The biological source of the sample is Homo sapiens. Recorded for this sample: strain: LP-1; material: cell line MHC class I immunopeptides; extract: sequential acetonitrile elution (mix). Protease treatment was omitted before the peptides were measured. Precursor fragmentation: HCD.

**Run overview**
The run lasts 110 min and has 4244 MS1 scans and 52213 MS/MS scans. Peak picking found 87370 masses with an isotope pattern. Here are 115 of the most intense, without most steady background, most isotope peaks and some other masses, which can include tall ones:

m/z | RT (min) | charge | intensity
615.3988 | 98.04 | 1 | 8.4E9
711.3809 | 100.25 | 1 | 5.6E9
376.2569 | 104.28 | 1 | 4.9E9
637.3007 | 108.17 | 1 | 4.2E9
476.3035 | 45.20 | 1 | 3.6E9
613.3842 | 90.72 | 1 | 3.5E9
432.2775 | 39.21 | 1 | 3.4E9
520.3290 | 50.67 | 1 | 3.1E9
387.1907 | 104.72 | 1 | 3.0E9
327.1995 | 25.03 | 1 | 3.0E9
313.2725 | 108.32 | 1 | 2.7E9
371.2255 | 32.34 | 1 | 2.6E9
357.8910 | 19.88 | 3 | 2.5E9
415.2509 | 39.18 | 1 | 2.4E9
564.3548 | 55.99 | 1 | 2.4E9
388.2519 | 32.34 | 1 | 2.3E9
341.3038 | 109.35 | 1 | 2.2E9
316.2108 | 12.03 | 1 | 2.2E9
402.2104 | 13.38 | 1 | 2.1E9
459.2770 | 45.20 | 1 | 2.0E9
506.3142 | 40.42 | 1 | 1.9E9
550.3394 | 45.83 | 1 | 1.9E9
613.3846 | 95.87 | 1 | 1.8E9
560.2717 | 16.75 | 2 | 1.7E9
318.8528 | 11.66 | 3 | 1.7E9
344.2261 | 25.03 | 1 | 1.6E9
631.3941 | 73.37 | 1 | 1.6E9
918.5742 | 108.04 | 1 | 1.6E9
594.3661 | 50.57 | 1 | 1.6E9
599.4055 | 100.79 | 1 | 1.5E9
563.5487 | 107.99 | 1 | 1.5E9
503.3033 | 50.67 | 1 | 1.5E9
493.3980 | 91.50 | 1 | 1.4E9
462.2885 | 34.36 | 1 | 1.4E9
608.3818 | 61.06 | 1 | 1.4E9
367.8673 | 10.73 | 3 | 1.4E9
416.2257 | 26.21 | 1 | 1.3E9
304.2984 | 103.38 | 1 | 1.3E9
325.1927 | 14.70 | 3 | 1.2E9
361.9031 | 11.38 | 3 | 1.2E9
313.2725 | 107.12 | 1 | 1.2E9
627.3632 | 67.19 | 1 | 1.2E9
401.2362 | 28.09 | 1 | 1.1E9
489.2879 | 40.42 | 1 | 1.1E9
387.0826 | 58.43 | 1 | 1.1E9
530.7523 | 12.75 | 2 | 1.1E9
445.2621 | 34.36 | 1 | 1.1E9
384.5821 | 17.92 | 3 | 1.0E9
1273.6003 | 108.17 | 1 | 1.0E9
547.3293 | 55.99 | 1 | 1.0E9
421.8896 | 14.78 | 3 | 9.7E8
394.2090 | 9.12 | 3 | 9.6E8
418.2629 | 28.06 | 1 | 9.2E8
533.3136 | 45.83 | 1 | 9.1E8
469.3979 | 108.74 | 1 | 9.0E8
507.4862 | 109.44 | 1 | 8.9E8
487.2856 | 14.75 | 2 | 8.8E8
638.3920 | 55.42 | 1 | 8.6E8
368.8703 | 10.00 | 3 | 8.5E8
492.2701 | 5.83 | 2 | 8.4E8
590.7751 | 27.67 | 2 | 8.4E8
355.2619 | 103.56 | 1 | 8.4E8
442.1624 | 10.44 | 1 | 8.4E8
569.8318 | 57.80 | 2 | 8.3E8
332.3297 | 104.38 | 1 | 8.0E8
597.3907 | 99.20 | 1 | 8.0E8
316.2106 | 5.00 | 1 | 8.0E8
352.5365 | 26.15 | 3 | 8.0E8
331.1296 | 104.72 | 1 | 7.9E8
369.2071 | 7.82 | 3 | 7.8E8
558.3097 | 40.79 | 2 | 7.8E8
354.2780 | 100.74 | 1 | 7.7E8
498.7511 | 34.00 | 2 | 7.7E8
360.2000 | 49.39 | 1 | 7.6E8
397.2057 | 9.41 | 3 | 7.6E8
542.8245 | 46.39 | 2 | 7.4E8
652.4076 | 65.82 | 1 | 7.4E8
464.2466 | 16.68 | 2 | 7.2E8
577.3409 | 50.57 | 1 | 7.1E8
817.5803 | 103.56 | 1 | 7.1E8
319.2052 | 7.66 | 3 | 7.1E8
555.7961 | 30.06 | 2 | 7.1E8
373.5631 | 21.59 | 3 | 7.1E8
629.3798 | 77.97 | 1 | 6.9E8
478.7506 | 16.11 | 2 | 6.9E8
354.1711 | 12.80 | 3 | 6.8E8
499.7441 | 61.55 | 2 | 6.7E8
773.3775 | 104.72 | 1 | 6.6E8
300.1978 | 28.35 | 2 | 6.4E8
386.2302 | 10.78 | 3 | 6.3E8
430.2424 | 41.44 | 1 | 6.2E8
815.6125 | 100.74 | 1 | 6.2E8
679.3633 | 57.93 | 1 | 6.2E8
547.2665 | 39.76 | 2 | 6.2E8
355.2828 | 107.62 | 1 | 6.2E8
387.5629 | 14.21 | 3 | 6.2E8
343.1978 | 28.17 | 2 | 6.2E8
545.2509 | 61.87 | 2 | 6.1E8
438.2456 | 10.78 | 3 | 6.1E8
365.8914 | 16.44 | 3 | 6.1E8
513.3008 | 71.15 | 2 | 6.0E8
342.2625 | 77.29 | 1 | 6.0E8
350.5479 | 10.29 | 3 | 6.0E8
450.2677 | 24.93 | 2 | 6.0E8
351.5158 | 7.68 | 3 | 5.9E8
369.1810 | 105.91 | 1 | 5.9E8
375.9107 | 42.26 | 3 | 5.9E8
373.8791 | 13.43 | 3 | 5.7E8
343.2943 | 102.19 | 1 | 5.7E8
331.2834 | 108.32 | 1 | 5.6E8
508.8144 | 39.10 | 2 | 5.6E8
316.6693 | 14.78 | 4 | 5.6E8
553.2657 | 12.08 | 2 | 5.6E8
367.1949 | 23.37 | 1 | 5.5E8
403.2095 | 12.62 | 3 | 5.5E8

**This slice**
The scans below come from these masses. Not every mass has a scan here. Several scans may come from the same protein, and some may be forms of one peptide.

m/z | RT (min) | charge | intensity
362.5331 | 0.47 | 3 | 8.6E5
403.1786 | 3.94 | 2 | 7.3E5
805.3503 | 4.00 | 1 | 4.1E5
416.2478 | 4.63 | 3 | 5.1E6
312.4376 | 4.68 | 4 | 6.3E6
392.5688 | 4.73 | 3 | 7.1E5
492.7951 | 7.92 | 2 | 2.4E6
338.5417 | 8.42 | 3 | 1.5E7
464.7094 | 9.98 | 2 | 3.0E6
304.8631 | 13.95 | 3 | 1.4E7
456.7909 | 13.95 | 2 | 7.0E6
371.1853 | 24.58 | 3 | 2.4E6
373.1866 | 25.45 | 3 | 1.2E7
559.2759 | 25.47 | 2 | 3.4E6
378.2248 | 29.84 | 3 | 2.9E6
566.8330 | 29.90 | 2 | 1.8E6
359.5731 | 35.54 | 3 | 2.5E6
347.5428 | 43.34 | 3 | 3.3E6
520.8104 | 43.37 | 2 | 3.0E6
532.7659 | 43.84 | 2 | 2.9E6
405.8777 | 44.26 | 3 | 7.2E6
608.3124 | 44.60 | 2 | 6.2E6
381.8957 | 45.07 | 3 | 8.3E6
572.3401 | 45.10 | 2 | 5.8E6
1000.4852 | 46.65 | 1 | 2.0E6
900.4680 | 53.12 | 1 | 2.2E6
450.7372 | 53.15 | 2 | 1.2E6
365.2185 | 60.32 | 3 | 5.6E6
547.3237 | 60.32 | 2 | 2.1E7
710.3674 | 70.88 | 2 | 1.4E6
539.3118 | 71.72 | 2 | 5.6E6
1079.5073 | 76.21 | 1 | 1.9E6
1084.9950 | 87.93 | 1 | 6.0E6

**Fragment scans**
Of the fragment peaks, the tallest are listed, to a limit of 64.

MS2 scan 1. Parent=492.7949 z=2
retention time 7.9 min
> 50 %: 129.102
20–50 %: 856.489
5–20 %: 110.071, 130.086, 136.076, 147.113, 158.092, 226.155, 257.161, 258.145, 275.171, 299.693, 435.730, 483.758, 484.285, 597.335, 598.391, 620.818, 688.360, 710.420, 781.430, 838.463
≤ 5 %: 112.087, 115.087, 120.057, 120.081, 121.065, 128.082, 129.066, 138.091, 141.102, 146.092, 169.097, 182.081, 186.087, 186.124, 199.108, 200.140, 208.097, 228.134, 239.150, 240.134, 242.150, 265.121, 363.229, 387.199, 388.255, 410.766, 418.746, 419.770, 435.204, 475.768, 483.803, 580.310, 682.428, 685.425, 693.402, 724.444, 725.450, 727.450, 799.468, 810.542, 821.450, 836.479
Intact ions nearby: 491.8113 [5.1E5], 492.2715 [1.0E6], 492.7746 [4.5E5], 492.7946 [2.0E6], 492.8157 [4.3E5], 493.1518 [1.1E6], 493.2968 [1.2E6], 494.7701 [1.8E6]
Peptide call: KGNSPLLQK [high]
Matched peaks: {"y1-H2O": 129.102, "y8": 856.489, "y1": 147.113, "b7": 710.420, "p-NH3^2": 484.285, "b6": 597.335, "y2-NH3": 258.145, "y1-NH3": 130.086, "y5": 598.391, "y2": 275.171, "y2-H2O": 257.161, "y7": 799.468, "b2-NH3": 169.097, "y3": 388.255, "b2": 186.124, "y6": 685.425, "b8-NH3": 821.450, "a7": 682.428, "b4": 387.199, "b6-NH3": 580.310}

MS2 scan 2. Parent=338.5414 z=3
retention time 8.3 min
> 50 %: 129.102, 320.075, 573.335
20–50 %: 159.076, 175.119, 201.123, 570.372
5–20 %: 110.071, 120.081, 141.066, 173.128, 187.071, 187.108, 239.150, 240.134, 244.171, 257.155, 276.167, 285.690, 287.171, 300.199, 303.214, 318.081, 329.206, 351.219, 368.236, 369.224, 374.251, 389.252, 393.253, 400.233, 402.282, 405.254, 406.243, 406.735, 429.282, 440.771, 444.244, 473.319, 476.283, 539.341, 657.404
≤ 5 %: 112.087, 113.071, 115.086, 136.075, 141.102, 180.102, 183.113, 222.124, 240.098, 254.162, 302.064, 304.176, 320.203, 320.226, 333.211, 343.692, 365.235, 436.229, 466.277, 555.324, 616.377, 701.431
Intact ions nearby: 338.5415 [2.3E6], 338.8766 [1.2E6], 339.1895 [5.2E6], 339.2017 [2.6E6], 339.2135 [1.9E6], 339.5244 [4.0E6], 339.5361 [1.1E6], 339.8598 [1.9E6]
Peptide call: VEKSKIPGR [medium]
Matched peaks: {"a2": 201.123, "y1": 175.119, "y5": 570.372, "y7^2": 393.253, "y5^2": 285.690, "y6^2": 329.206, "y6": 657.404, "b4": 444.244, "imm R-NH3": 112.087, "y6-H2O^2": 320.203}

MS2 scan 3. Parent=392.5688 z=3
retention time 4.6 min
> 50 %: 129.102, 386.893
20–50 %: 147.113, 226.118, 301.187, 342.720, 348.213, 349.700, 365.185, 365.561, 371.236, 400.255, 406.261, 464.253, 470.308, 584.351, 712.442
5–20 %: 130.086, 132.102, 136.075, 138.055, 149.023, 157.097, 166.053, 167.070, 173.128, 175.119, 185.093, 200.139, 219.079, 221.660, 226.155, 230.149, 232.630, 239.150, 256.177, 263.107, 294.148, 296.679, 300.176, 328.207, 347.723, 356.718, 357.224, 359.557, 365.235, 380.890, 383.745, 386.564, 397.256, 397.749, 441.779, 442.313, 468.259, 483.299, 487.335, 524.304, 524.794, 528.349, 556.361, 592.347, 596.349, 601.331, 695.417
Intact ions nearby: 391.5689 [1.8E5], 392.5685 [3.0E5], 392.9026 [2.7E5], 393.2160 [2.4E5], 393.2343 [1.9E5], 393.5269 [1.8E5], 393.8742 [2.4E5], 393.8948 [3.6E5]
Peptide call: VRTLNKVAM[+15.9949]K [high]
Matched peaks: {"y1-H2O": 129.102, "p-NH3^3": 386.893, "y3": 365.185, "p-CH4SO^3": 371.236, "b5": 584.351, "b6": 712.442, "y4": 464.253, "b4": 470.308, "y3-CH4SO": 301.187, "y4-CH4SO": 400.255, "b6-NH3^2": 348.213, "y1": 147.113, "b7^2": 406.261, "b7-NH3^2": 397.749, "b3": 357.224, "b7-H2O^2": 397.256, "y1-NH3": 130.086, "b2-NH3": 239.150, "y2": 294.148, "p-H2O^3": 386.564, "b6-NH3": 695.417, "y2-CH4SO": 230.149, "y5^2": 296.679, "y5": 592.347, "a4": 442.313, "int. AM[+15.9949]": 219.079, "b6-H2O^2": 347.723, "y5-CH4SO": 528.349, "b8^2": 441.779, "b2": 256.177, "y4^2": 232.630}

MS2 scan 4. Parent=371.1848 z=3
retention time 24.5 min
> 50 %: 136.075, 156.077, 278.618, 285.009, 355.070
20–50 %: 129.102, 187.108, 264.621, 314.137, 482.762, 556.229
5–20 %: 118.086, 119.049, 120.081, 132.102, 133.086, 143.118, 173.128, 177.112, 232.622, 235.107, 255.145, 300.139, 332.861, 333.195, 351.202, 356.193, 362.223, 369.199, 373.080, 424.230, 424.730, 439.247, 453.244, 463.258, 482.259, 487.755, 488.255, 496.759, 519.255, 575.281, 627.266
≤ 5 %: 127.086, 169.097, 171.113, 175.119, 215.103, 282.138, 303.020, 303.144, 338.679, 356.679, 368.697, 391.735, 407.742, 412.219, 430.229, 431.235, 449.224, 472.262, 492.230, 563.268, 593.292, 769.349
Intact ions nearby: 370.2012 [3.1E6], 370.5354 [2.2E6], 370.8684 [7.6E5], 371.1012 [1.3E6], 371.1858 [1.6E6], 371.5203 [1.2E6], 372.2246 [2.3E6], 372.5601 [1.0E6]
Peptide call: DVKSYYTVH [high]
Matched peaks: {"imm Y": 136.075, "y1": 156.077, "a2": 187.108, "y3": 356.193, "y2": 255.145, "y4": 519.255, "b5-H2O": 575.281, "b5": 593.292, "b4-H2O": 412.219, "b2": 215.103, "y7^2": 449.224, "b4": 430.229, "y6": 769.349}

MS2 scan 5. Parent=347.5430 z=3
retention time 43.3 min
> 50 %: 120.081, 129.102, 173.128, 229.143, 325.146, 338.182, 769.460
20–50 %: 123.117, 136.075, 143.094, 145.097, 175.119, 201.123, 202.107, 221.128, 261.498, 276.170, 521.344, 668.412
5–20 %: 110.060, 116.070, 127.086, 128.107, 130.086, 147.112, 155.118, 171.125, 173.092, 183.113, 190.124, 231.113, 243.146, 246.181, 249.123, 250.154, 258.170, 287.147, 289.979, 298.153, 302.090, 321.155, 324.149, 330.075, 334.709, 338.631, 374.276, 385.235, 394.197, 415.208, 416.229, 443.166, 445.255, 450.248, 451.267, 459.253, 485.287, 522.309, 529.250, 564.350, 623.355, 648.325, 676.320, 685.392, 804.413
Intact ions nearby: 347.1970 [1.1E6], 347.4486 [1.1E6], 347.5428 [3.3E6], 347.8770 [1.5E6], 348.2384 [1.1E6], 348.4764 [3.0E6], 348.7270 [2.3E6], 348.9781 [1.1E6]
Peptide call: ATVTFFKVK [high]
Matched peaks: {"y1-H2O": 129.102, "imm F": 120.081, "y6": 769.460, "y5": 668.412, "y4": 521.344, "a2": 145.097, "b2": 173.092, "y6^2": 385.235, "y2": 246.181, "int. FFKV": 522.309, "y3": 374.276, "y1": 147.112, "y1-NH3": 130.086, "y8^2": 485.287, "y5^2": 334.709}

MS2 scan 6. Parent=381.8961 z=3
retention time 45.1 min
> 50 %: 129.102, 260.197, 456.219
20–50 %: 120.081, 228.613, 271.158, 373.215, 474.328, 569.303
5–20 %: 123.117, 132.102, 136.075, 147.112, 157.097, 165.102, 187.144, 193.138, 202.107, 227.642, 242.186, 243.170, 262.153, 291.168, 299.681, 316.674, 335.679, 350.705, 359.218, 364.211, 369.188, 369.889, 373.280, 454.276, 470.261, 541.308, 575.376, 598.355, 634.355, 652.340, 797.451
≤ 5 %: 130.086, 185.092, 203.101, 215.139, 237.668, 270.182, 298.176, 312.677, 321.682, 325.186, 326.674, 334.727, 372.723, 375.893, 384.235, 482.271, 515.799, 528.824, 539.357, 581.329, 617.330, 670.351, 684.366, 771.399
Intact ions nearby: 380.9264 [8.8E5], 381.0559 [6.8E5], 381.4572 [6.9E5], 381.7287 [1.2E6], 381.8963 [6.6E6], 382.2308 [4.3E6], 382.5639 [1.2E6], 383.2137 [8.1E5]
Peptide call: SPRDITTIKL [high]
Matched peaks: {"b4": 456.219, "y2": 260.197, "b5": 569.303, "b4^2": 228.613, "y4": 474.328, "a5": 541.308, "y5": 575.376, "y3": 373.280, "y2-H2O": 242.186, "y3^2": 187.144, "y1": 132.102, "int. PRD": 369.188, "y2-NH3": 243.170, "a2": 157.097, "b6^2": 335.679, "b6-H2O": 652.340, "y9^2": 528.824, "b6": 670.351, "int. PRDI": 482.271, "y4^2": 237.668, "p-H2O^3": 375.893, "b7": 771.399, "b6-H2O^2": 326.674, "int. PRDITT": 684.366, "b2": 185.092}

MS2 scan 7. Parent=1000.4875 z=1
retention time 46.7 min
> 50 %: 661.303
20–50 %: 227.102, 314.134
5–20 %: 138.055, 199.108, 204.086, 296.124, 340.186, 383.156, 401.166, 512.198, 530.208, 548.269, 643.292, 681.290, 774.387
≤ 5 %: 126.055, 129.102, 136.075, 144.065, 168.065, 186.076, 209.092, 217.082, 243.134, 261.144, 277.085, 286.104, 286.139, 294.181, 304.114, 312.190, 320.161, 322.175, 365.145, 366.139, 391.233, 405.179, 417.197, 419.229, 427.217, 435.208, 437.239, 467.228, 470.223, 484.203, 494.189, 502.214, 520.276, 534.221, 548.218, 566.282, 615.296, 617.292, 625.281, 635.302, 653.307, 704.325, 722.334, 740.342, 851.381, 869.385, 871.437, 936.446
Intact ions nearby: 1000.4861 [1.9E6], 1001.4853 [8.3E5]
Peptide call: EPIPESSEL [high]
Matched peaks: {"y6": 661.303, "b2": 227.102, "int. PES": 314.134, "int. PESSE": 530.208, "y6-H2O": 643.292, "b5-H2O": 548.269, "a2": 199.108, "int. PESS": 401.166, "int. PES-H2O": 296.124, "y7": 774.387, "b3": 340.186, "b6-H2O": 635.302, "y4": 435.208, "b6": 653.307, "int. ESS": 304.114, "b4-H2O": 419.229, "int. ESS-H2O": 286.104, "b8": 869.385, "b4": 437.239, "b5": 566.282, "y2-H2O": 243.134, "a3": 312.190, "b7": 740.342, "int. IPES": 427.217, "int. ES": 217.082, "b8-H2O": 851.381, "y2": 261.144, "b7-H2O": 722.334, "y8": 871.437, "y4-H2O": 417.197}

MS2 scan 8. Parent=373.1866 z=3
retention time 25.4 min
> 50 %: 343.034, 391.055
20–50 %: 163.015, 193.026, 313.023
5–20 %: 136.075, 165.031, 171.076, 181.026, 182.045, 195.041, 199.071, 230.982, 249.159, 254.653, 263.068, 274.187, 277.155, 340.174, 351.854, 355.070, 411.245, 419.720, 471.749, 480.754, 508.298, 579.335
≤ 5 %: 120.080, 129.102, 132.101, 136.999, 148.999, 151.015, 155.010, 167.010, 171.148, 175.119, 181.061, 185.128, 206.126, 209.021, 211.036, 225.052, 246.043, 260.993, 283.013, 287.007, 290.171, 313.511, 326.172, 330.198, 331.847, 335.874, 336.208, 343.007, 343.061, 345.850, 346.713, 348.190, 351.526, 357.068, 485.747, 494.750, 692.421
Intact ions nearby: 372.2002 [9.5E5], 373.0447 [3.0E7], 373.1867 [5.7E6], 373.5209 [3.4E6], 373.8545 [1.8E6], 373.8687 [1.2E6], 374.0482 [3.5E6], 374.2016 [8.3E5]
Peptide call: DM[+15.9949]YLAPHVR [high]
Matched peaks: {"y4": 508.298, "y4^2": 254.653, "b2": 263.068, "imm Y": 136.075, "y5": 579.335, "p-CH4SO^3": 351.854, "y2": 274.187, "y3": 411.245, "b2-CH4SO": 199.071, "y6": 692.421, "y5^2": 290.171, "y3^2": 206.126, "y1": 175.119, "y6^2": 346.713}

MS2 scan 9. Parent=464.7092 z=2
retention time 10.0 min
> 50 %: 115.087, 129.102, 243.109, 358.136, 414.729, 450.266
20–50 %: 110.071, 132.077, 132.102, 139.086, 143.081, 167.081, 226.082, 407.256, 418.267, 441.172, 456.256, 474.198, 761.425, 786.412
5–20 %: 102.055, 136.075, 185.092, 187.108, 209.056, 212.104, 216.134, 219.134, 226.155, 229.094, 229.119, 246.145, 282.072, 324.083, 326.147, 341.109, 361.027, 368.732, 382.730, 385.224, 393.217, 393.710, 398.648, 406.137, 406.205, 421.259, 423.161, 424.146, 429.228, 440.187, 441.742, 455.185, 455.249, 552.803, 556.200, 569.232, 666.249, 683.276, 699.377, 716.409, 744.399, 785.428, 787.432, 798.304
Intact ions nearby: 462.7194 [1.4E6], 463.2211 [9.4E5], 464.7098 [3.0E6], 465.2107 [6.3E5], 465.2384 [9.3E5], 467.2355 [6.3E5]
Peptide call: no reliable match

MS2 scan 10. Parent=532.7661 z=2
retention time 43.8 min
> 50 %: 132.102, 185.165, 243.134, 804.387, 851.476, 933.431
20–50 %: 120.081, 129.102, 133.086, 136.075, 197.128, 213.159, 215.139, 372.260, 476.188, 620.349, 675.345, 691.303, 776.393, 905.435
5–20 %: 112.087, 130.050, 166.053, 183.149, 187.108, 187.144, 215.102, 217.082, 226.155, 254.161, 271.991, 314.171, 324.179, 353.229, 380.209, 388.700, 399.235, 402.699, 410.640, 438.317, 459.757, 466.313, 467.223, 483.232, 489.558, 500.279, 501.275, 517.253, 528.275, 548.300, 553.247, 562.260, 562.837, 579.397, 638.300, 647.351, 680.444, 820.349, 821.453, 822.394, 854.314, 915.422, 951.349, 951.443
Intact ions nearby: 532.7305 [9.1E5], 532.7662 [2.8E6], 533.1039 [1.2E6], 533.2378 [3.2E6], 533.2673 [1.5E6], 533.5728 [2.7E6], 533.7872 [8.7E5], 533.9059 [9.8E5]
Peptide call: IEREFEEL [high]
Matched peaks: {"y1": 132.102, "b6": 804.387, "b7": 933.431, "b2": 243.134, "b5": 675.345, "imm F": 120.081, "a7": 905.435, "a6": 776.393, "a2": 215.139, "a5": 647.351, "b4": 528.275, "y6": 822.394, "y7": 951.443, "b7-H2O": 915.422, "b3": 399.235, "b6^2": 402.699, "a4": 500.279, "b7^2": 467.223, "int. EREF": 562.260, "imm R-NH3": 112.087}

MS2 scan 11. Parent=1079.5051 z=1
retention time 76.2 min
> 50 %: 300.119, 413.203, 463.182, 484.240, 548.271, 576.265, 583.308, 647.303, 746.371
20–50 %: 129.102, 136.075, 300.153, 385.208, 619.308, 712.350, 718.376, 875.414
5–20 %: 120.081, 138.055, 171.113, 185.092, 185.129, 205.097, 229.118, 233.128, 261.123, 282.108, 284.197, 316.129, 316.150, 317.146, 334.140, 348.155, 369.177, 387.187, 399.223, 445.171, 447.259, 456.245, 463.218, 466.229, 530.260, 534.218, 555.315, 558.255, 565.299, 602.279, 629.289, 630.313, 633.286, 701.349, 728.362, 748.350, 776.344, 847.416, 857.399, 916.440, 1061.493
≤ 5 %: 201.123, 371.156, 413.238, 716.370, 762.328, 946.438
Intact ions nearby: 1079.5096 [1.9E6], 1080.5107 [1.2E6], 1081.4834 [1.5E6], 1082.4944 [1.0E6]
Peptide call: YPSDIAVEW [high]
Matched peaks: {"int. PSDIA": 484.240, "b6": 647.303, "int. PSD": 300.119, "b4": 463.182, "a5": 548.271, "int. PSDI": 413.203, "int. PSDIAV": 583.308, "b7": 746.371, "b5": 576.265, "a7": 718.376, "a6": 619.308, "b8": 875.414, "int. DIA": 300.153, "imm Y": 136.075, "b2": 261.123, "a2": 233.128, "y2-H2O": 316.129, "b4-H2O": 445.171, "int. SDIA": 387.187, "b6-H2O": 629.289, "int. PSD-H2O": 282.108, "b5-H2O": 558.255, "b3": 348.155, "int. IAV": 284.197, "p-H2O": 1061.493, "b7-H2O": 728.362, "a8": 847.416, "int. DIAV": 399.223, "int. SDI": 316.150, "y8": 916.440, "y2": 334.140, "y1": 205.097, "b8-H2O": 857.399, "int. IAVE": 413.238}

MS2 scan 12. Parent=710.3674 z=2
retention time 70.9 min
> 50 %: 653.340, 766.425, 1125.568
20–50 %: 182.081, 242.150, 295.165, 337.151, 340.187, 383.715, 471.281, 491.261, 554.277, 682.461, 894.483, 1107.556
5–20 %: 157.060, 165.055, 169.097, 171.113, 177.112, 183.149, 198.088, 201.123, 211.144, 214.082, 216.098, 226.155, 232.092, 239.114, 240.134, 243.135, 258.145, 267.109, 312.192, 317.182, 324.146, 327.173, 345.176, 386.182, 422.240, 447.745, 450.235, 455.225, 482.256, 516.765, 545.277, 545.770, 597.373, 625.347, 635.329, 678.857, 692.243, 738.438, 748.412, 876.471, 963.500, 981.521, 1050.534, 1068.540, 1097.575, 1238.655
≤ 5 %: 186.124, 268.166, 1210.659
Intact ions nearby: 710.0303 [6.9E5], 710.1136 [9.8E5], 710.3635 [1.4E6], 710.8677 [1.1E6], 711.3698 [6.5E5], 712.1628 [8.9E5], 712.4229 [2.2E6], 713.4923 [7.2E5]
Peptide call: HTFPAVLQSSGLY [high]
Matched peaks: {"b11": 1125.568, "b6": 653.340, "b7": 766.425, "y1": 182.081, "b11-H2O": 1107.556, "b7^2": 383.715, "b5": 554.277, "b8": 894.483, "int. LQ": 242.150, "b9^2": 491.261, "y2": 295.165, "b2": 239.114, "b12": 1238.655, "a6": 625.347, "b6-H2O": 635.329, "int. SSG-H2O": 214.082, "b3": 386.182, "b8^2": 447.745, "b7-H2O": 748.412, "int. AV": 171.113, "int. SSGL": 345.176, "b9-H2O^2": 482.256, "int. SSG": 232.092, "b6^2": 327.173, "b9": 981.521, "b8-H2O": 876.471, "b10": 1068.540, "int. SGL": 258.145, "b10-H2O": 1050.534, "b9-H2O": 963.500, "int. SGL-H2O": 240.134, "a11": 1097.575, "int. PA": 169.097, "int. QS": 216.098, "int. QS-H2O": 198.088, "int. PAV": 268.166, "a12": 1210.659}

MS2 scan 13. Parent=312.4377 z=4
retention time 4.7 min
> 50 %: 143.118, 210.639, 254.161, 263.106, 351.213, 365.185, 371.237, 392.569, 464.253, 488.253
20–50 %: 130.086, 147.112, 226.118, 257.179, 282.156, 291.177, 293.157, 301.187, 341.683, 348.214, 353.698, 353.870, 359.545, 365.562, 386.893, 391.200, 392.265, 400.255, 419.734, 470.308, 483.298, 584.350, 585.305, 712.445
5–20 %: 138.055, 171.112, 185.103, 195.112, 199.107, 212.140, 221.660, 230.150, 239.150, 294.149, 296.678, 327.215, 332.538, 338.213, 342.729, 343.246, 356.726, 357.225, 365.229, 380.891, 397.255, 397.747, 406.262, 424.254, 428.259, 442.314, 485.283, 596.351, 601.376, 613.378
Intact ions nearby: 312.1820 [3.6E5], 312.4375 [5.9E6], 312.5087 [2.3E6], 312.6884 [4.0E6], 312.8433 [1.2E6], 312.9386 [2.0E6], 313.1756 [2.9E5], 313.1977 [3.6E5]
Against scan 3, the neutral mass is about 71.04 Da heavier. Recurring here: that scan's y1, y2, y3, y4 and y5^2. Moved by the same mass: scan 3's b2 to 327.215 (b3 here), b3 to 428.259 (b4 here).
Peptide call: AVRTLNKVAM[+15.9949]K [high]
Matched peaks: {"a2": 143.118, "y10^3": 392.569, "y3": 365.185, "y4": 464.253, "int. RTL": 371.237, "y3-CH4SO": 301.187, "y4-CH4SO": 400.255, "y9^3": 359.545, "y1": 147.112, "int. VRTL": 470.308, "y6^2": 353.698, "y1-NH3": 130.086, "y2": 294.149, "int. VRT": 357.225, "b2": 171.112, "y2-CH4SO": 230.150, "int. RTLN": 485.283, "b4": 428.259, "b3": 327.215, "y5^2": 296.678}

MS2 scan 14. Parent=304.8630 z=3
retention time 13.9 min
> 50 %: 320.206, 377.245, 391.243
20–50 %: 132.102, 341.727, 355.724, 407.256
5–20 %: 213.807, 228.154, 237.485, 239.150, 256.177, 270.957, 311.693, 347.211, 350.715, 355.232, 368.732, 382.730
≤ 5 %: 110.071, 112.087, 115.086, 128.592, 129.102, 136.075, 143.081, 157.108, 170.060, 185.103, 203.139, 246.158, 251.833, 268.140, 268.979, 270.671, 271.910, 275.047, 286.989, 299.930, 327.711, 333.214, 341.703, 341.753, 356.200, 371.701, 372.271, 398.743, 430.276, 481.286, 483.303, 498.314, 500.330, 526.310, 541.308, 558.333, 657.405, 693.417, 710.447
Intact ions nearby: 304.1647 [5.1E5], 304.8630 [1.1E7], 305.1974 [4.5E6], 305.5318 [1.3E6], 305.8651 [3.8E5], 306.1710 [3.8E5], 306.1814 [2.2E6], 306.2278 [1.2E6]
Peptide call: VRVQRAAL [high]
Matched peaks: {"b7^2": 391.243, "b5^2": 320.206, "b6^2": 355.724, "y7^2": 407.256, "y1": 132.102, "b2-NH3": 239.150, "b7-NH3^2": 382.730, "b5-NH3^2": 311.693, "b2": 256.177, "b6-NH3^2": 347.211, "imm R-NH3": 112.087, "y4": 430.276, "y5": 558.333, "y6": 657.405, "int. AA-CO": 115.086, "y2": 203.139, "b4": 483.303, "y5-NH3": 541.308, "b6-NH3": 693.417, "y7-NH3^2": 398.743, "b6": 710.447, "b2^2": 128.592, "int. AA": 143.081}

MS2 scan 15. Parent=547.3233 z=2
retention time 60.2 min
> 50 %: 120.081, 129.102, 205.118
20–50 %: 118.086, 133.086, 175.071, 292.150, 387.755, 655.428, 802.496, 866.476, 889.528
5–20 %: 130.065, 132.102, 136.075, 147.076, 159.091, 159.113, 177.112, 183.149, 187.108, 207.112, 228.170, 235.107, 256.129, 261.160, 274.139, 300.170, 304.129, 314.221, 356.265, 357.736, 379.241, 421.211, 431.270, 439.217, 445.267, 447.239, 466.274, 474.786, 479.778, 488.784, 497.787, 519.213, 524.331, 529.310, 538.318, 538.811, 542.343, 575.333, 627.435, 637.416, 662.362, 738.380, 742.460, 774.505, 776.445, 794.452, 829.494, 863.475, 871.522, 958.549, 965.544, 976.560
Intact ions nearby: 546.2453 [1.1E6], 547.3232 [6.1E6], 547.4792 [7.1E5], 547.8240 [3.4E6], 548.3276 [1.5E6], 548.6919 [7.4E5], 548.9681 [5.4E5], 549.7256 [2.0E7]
Peptide call: KVKWIFSSV [high]
Matched peaks: {"y2": 205.118, "imm F": 120.081, "y1": 118.086, "b6": 802.496, "b7": 889.528, "int. SS": 175.071, "y7": 866.476, "b5": 655.428, "y3": 292.150, "p-NH3^2": 538.811, "b8": 976.560, "y2-H2O": 187.108, "y8": 965.544, "int. FS": 235.107, "b2": 228.170, "b3": 356.265, "int. SS-CO": 147.076, "y3-H2O": 274.139, "y4": 439.217, "b8-H2O^2": 479.778, "b4-H2O": 524.331, "b4": 542.343, "p-H2O^2": 538.318, "int. WI": 300.170, "b8^2": 488.784, "int. KWIF": 575.333, "b7^2": 445.267, "b8-H2O": 958.549, "b7-H2O": 871.522, "b5-H2O": 637.416, "int. IF": 261.160, "imm W": 159.091, "a6": 774.505, "a5": 627.435, "int. WIF": 447.239, "y6": 738.380, "y4-H2O": 421.211, "int. FS-CO": 207.112}

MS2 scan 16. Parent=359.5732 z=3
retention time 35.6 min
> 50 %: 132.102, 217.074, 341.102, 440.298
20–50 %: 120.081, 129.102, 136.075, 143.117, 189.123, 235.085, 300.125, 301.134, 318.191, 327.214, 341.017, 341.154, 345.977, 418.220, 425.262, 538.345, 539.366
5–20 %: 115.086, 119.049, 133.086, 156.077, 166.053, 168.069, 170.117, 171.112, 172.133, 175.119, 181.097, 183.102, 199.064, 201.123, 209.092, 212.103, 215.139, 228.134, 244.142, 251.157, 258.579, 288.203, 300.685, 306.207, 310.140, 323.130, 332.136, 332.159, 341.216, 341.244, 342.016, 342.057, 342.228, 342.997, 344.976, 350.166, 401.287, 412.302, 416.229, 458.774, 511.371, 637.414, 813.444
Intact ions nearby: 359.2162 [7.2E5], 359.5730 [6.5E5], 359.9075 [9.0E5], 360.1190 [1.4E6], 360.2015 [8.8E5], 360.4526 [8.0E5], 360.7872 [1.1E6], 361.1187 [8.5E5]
Peptide call: RVALVLLRH [high]
Matched peaks: {"b4": 440.298, "b2-NH3^2": 120.081, "y4": 538.345, "y3": 425.262, "b3": 327.214, "b5": 539.366, "a4": 412.302, "y5": 637.414, "a5": 511.371, "y1": 156.077}

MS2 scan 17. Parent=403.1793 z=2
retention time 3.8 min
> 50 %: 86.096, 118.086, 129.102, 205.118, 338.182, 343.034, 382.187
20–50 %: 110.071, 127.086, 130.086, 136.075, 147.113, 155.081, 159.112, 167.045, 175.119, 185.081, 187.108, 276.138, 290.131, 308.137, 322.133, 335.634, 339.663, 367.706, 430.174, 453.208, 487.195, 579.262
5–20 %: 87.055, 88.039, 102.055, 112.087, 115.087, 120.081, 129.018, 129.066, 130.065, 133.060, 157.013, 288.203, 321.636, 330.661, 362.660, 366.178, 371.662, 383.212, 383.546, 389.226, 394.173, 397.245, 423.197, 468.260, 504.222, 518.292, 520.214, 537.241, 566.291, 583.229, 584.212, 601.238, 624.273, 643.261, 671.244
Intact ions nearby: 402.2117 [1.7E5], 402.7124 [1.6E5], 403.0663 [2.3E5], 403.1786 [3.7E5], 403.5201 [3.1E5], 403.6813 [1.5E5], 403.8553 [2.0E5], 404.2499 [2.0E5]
Peptide call: GPM[+15.9949]GAGNSV [high]
Matched peaks: {"y1": 118.086, "y2": 205.118, "a2": 127.086, "b2": 155.081, "b5": 430.174, "b6": 487.195, "y2-H2O": 187.108, "b7": 601.238, "b5-CH4SO": 366.178, "b6-CH4SO": 423.197, "b8-NH3": 671.244, "b7-CH4SO": 537.241, "imm N": 87.055, "p-H2O^2": 394.173, "b7-NH3": 584.212, "b7-H2O": 583.229, "b8-CH4SO": 624.273}

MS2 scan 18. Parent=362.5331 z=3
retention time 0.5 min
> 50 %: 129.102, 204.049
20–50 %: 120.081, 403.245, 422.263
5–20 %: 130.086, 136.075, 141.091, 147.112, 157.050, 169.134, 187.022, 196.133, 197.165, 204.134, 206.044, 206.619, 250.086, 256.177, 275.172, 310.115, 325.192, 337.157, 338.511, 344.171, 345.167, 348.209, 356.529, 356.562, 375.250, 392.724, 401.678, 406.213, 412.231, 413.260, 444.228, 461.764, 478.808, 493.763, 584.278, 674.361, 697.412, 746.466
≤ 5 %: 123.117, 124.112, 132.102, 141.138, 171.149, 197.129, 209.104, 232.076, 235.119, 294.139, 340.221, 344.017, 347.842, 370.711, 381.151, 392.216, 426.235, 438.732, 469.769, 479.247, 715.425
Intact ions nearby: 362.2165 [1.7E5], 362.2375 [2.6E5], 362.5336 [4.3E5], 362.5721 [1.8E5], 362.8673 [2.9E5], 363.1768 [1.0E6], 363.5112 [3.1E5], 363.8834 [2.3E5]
Peptide call: RVFVGDHAGK [high]
Matched peaks: {"y1-H2O": 129.102, "b3": 403.245, "b2-NH3^2": 120.081, "y1-NH3": 130.086, "b6": 674.361, "y6": 584.278, "y1": 147.112, "b2": 256.177, "y4": 412.231, "y3": 275.172, "b7^2": 406.213, "y2": 204.134, "a3": 375.250, "y4^2": 206.619, "int. GDH": 310.115, "p-H2O^3": 356.529, "int. GDHA": 381.151}

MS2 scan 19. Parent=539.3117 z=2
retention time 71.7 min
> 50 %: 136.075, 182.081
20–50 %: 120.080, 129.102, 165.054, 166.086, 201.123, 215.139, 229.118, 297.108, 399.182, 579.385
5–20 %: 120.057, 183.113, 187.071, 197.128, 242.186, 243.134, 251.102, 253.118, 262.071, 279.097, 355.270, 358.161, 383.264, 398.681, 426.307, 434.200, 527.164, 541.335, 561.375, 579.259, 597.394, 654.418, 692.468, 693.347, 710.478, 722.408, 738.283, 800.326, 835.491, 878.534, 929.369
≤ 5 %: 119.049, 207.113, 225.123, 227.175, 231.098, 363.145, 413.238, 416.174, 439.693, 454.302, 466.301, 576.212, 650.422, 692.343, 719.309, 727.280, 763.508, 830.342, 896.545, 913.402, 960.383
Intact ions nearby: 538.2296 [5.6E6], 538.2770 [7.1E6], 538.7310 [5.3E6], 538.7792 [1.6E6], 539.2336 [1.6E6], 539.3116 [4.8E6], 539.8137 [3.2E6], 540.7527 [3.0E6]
Peptide call: EIIKLIADY [high]
Matched peaks: {"y1": 182.081, "imm Y": 136.075, "a2": 215.139, "y2": 297.108, "b5-H2O": 579.385, "b2": 243.134, "y7": 835.491, "int. IK": 242.186, "int. AD": 187.071, "y6": 722.408, "b6-H2O": 692.468, "b8-H2O": 878.534, "int. KLIA": 426.307, "b5": 597.394, "int. IIK": 355.270, "y2-H2O": 279.097, "b6": 710.478, "b7-H2O": 763.508, "int. LIAD": 413.238, "b4-H2O": 466.301, "b8": 896.545, "b2-H2O": 225.123, "int. II": 227.175}

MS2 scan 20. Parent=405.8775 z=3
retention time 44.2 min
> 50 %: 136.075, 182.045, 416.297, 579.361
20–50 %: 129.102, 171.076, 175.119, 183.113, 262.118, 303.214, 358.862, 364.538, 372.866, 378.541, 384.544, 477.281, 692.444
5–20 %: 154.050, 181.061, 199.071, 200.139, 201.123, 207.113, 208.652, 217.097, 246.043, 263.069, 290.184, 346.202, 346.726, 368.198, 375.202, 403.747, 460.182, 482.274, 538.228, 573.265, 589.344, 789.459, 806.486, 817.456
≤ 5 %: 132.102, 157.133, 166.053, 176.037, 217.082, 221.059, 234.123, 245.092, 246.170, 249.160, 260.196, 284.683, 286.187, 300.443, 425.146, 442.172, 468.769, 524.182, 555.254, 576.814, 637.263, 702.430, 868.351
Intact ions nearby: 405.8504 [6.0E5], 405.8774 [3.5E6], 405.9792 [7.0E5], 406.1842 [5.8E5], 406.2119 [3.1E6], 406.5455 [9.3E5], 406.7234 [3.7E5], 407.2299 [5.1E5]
Peptide call: DM[+15.9949]FNIYIKR [high]
Matched peaks: {"imm Y": 136.075, "y3": 416.297, "y4": 579.361, "y2": 303.214, "p-CH4SO^3": 384.544, "int. FN": 262.118, "y1": 175.119, "y7^2": 477.281, "y5": 692.444, "b2": 263.069, "y6^2": 403.747, "b2-CH4SO": 199.071, "y4^2": 290.184, "b5-CH4SO": 573.265, "y3-NH3^2": 200.139, "b4-CH4SO": 460.182, "y6": 806.486, "y5^2": 346.726, "int. FNI": 375.202, "y3^2": 208.652, "y6-NH3": 789.459, "y2-NH3": 286.187, "y7-NH3^2": 468.769, "b4": 524.182, "b5": 637.263, "int. FN-CO": 234.123}

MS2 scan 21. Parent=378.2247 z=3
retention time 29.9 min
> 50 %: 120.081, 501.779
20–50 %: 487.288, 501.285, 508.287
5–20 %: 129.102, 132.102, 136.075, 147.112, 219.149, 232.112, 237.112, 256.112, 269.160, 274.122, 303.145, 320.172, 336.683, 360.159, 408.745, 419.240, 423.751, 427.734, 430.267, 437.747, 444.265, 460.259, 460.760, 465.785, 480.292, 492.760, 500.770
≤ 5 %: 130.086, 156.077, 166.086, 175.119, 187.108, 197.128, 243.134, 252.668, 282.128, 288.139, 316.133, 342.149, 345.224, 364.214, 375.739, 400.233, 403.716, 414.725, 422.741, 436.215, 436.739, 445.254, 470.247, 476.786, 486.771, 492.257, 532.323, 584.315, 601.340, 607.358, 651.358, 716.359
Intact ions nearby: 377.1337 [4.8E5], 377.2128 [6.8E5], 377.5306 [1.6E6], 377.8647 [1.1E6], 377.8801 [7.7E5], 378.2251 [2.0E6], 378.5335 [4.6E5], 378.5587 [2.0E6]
Peptide call: YRVLQRANL [high]
Matched peaks: {"b8^2": 501.285, "y1": 132.102, "imm Y": 136.075, "b3": 419.240, "b6^2": 408.745, "b2": 320.172, "b2-NH3": 303.145, "b7^2": 444.265, "y5-NH3": 584.315, "y5": 601.340, "int. QRAN": 470.247, "y8-NH3^2": 476.786, "b6-NH3^2": 400.233, "b4": 532.323}

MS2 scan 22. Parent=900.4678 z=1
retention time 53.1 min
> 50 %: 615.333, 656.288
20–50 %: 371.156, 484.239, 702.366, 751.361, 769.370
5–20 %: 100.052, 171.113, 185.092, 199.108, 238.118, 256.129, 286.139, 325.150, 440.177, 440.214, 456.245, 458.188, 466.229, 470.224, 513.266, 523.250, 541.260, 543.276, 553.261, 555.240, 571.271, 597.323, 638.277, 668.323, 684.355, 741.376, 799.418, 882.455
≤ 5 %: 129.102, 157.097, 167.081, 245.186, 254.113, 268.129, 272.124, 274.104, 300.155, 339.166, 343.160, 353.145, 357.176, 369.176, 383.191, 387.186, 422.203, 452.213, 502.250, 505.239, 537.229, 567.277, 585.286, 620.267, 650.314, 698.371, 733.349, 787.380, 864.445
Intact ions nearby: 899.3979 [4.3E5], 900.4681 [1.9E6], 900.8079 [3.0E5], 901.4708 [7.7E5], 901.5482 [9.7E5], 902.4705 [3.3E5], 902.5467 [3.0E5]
Peptide call: TPSPSADLL [high]
Matched peaks: {"y6": 615.333, "b7": 656.288, "b8": 769.370, "int. PSAD": 371.156, "int. PSADL": 484.239, "y7": 702.366, "b8-H2O": 751.361, "p-H2O": 882.455, "y8": 799.418, "a8": 741.376, "b2": 199.108, "b6-H2O": 523.250, "b6": 541.260, "a2": 171.113, "b5": 470.224, "b7-H2O": 638.277, "int. PS": 185.092, "int. PSPSAD": 555.240, "b3": 286.139, "y7-H2O": 684.355, "int. PSA": 256.129, "y6-H2O": 597.323, "int. PSA-H2O": 238.118, "int. PSPSA": 440.214, "a6": 513.266, "b4": 383.191, "int. PSPS": 369.176, "int. PS-CO": 157.097, "int. SPSA": 343.160, "b5-H2O": 452.213, "int. SADL": 387.186, "int. SPS-H2O": 254.113, "int. ADL": 300.155, "int. SPS": 272.124, "int. SAD": 274.104, "int. PS-H2O": 167.081, "y2": 245.186}

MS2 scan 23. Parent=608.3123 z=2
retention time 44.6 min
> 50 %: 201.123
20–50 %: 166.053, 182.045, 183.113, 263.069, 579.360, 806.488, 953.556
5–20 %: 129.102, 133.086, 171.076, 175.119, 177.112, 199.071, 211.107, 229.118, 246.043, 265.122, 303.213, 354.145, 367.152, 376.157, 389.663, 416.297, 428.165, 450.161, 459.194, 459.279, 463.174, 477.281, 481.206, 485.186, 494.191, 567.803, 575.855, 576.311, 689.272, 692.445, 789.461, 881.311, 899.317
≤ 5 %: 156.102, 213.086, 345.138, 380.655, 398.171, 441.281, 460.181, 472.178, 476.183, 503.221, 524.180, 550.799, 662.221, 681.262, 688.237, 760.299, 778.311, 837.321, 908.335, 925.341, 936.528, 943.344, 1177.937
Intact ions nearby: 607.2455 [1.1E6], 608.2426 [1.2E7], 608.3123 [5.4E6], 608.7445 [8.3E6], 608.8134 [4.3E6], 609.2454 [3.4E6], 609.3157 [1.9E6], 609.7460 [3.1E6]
The same neutral mass as scan 20, in a different charge state and at about the same time. Shared peaks include scan 20's b4, y1, y2, y3, y4, y5, y6 and y7^2.
Peptide call: DM[+15.9949]FNIYIKR [high]
Matched peaks: {"y7": 953.556, "b2": 263.069, "y6": 806.488, "y4": 579.360, "p-CH4SO^2": 576.311, "y5": 692.445, "y1": 175.119, "b2-CH4SO": 199.071, "y7^2": 477.281, "y2": 303.213, "y6-NH3": 789.461, "y3": 416.297, "b4": 524.180, "y8^2": 550.799, "y7-NH3": 936.528, "b4-CH4SO": 460.181}

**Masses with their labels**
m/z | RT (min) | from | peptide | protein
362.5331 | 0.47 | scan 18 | RVFVGDHAGK | HPS5
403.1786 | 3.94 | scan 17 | GPM[+15.9949]GAGNSV | NCOA6
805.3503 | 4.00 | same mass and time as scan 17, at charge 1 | GPM[+15.9949]GAGNSV | NCOA6
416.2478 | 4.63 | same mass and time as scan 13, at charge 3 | AVRTLNKVAM[+15.9949]K | COPG1 (or a close relative)
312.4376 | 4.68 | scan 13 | AVRTLNKVAM[+15.9949]K | COPG1 (or a close relative)
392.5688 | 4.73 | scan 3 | VRTLNKVAM[+15.9949]K | COPG1 (or a close relative)
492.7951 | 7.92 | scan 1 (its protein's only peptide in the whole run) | KGNSPLLQK | ASCC2 (rests on one peptide)
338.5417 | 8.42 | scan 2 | VEKSKIPGR (uncertain) | NCOA6, if the peptide is right
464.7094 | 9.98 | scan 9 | no label | -
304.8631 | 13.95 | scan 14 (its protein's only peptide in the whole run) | VRVQRAAL | BRAT1 (rests on one peptide)
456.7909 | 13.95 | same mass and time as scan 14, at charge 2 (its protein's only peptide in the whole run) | VRVQRAAL | BRAT1 (rests on one peptide)
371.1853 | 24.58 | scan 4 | DVKSYYTVH | PTPN2
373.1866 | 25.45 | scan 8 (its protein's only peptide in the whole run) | DM[+15.9949]YLAPHVR | GPS1 (rests on one peptide)
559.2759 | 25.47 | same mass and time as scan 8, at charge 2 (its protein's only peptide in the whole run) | DM[+15.9949]YLAPHVR | GPS1 (rests on one peptide)
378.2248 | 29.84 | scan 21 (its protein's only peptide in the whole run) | YRVLQRANL | NAB2 (rests on one peptide)
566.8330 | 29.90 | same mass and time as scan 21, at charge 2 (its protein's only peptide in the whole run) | YRVLQRANL | NAB2 (rests on one peptide)
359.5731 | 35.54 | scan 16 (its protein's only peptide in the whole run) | RVALVLLRH | TBC1D10B (rests on one peptide)
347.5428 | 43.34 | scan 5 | ATVTFFKVK | IGHG1 (or a close relative)
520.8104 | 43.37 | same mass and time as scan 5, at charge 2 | ATVTFFKVK | IGHG1 (or a close relative)
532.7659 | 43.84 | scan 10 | IEREFEEL | PTPN2
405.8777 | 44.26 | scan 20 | DM[+15.9949]FNIYIKR | XAB2
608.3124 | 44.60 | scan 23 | DM[+15.9949]FNIYIKR | XAB2
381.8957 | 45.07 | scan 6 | SPRDITTIKL | PEX3
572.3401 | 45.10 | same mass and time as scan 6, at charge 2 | SPRDITTIKL | PEX3
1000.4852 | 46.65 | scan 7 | EPIPESSEL | UBE3A
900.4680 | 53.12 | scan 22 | TPSPSADLL | AP2A1 (or a close relative)
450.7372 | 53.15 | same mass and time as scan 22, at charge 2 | TPSPSADLL | AP2A1 (or a close relative)
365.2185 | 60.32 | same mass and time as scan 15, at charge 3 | KVKWIFSSV | IGHG1 (or a close relative)
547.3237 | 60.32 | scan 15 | KVKWIFSSV | IGHG1 (or a close relative)
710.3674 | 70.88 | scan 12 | HTFPAVLQSSGLY | IGHG1 (or a close relative)
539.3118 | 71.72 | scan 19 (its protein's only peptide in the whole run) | EIIKLIADY | TIGD6 (rests on one peptide)
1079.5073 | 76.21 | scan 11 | YPSDIAVEW | IGHG1 (or a close relative)
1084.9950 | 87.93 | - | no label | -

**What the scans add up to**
- Scans 3 and 13: 2 peptides of Coatomer subunit gamma-1 (COPG1, Q9Y678). These scans cover residues 307-317 of its 874 residues. Each could also come from a close relative.
- Scans 4 and 10: 2 peptides of Tyrosine-protein phosphatase non-receptor type 2 (PTPN2, P17706). These scans cover residues 5-12 and 149-157 of its 415 residues.
- Scans 5, 11, 12 and 15: 4 peptides of Immunoglobulin heavy constant gamma 1 (IGHG1, P01857). These scans cover residues 51-63, 256-264 and 366-380 of its 399 residues. Each could also come from a close relative.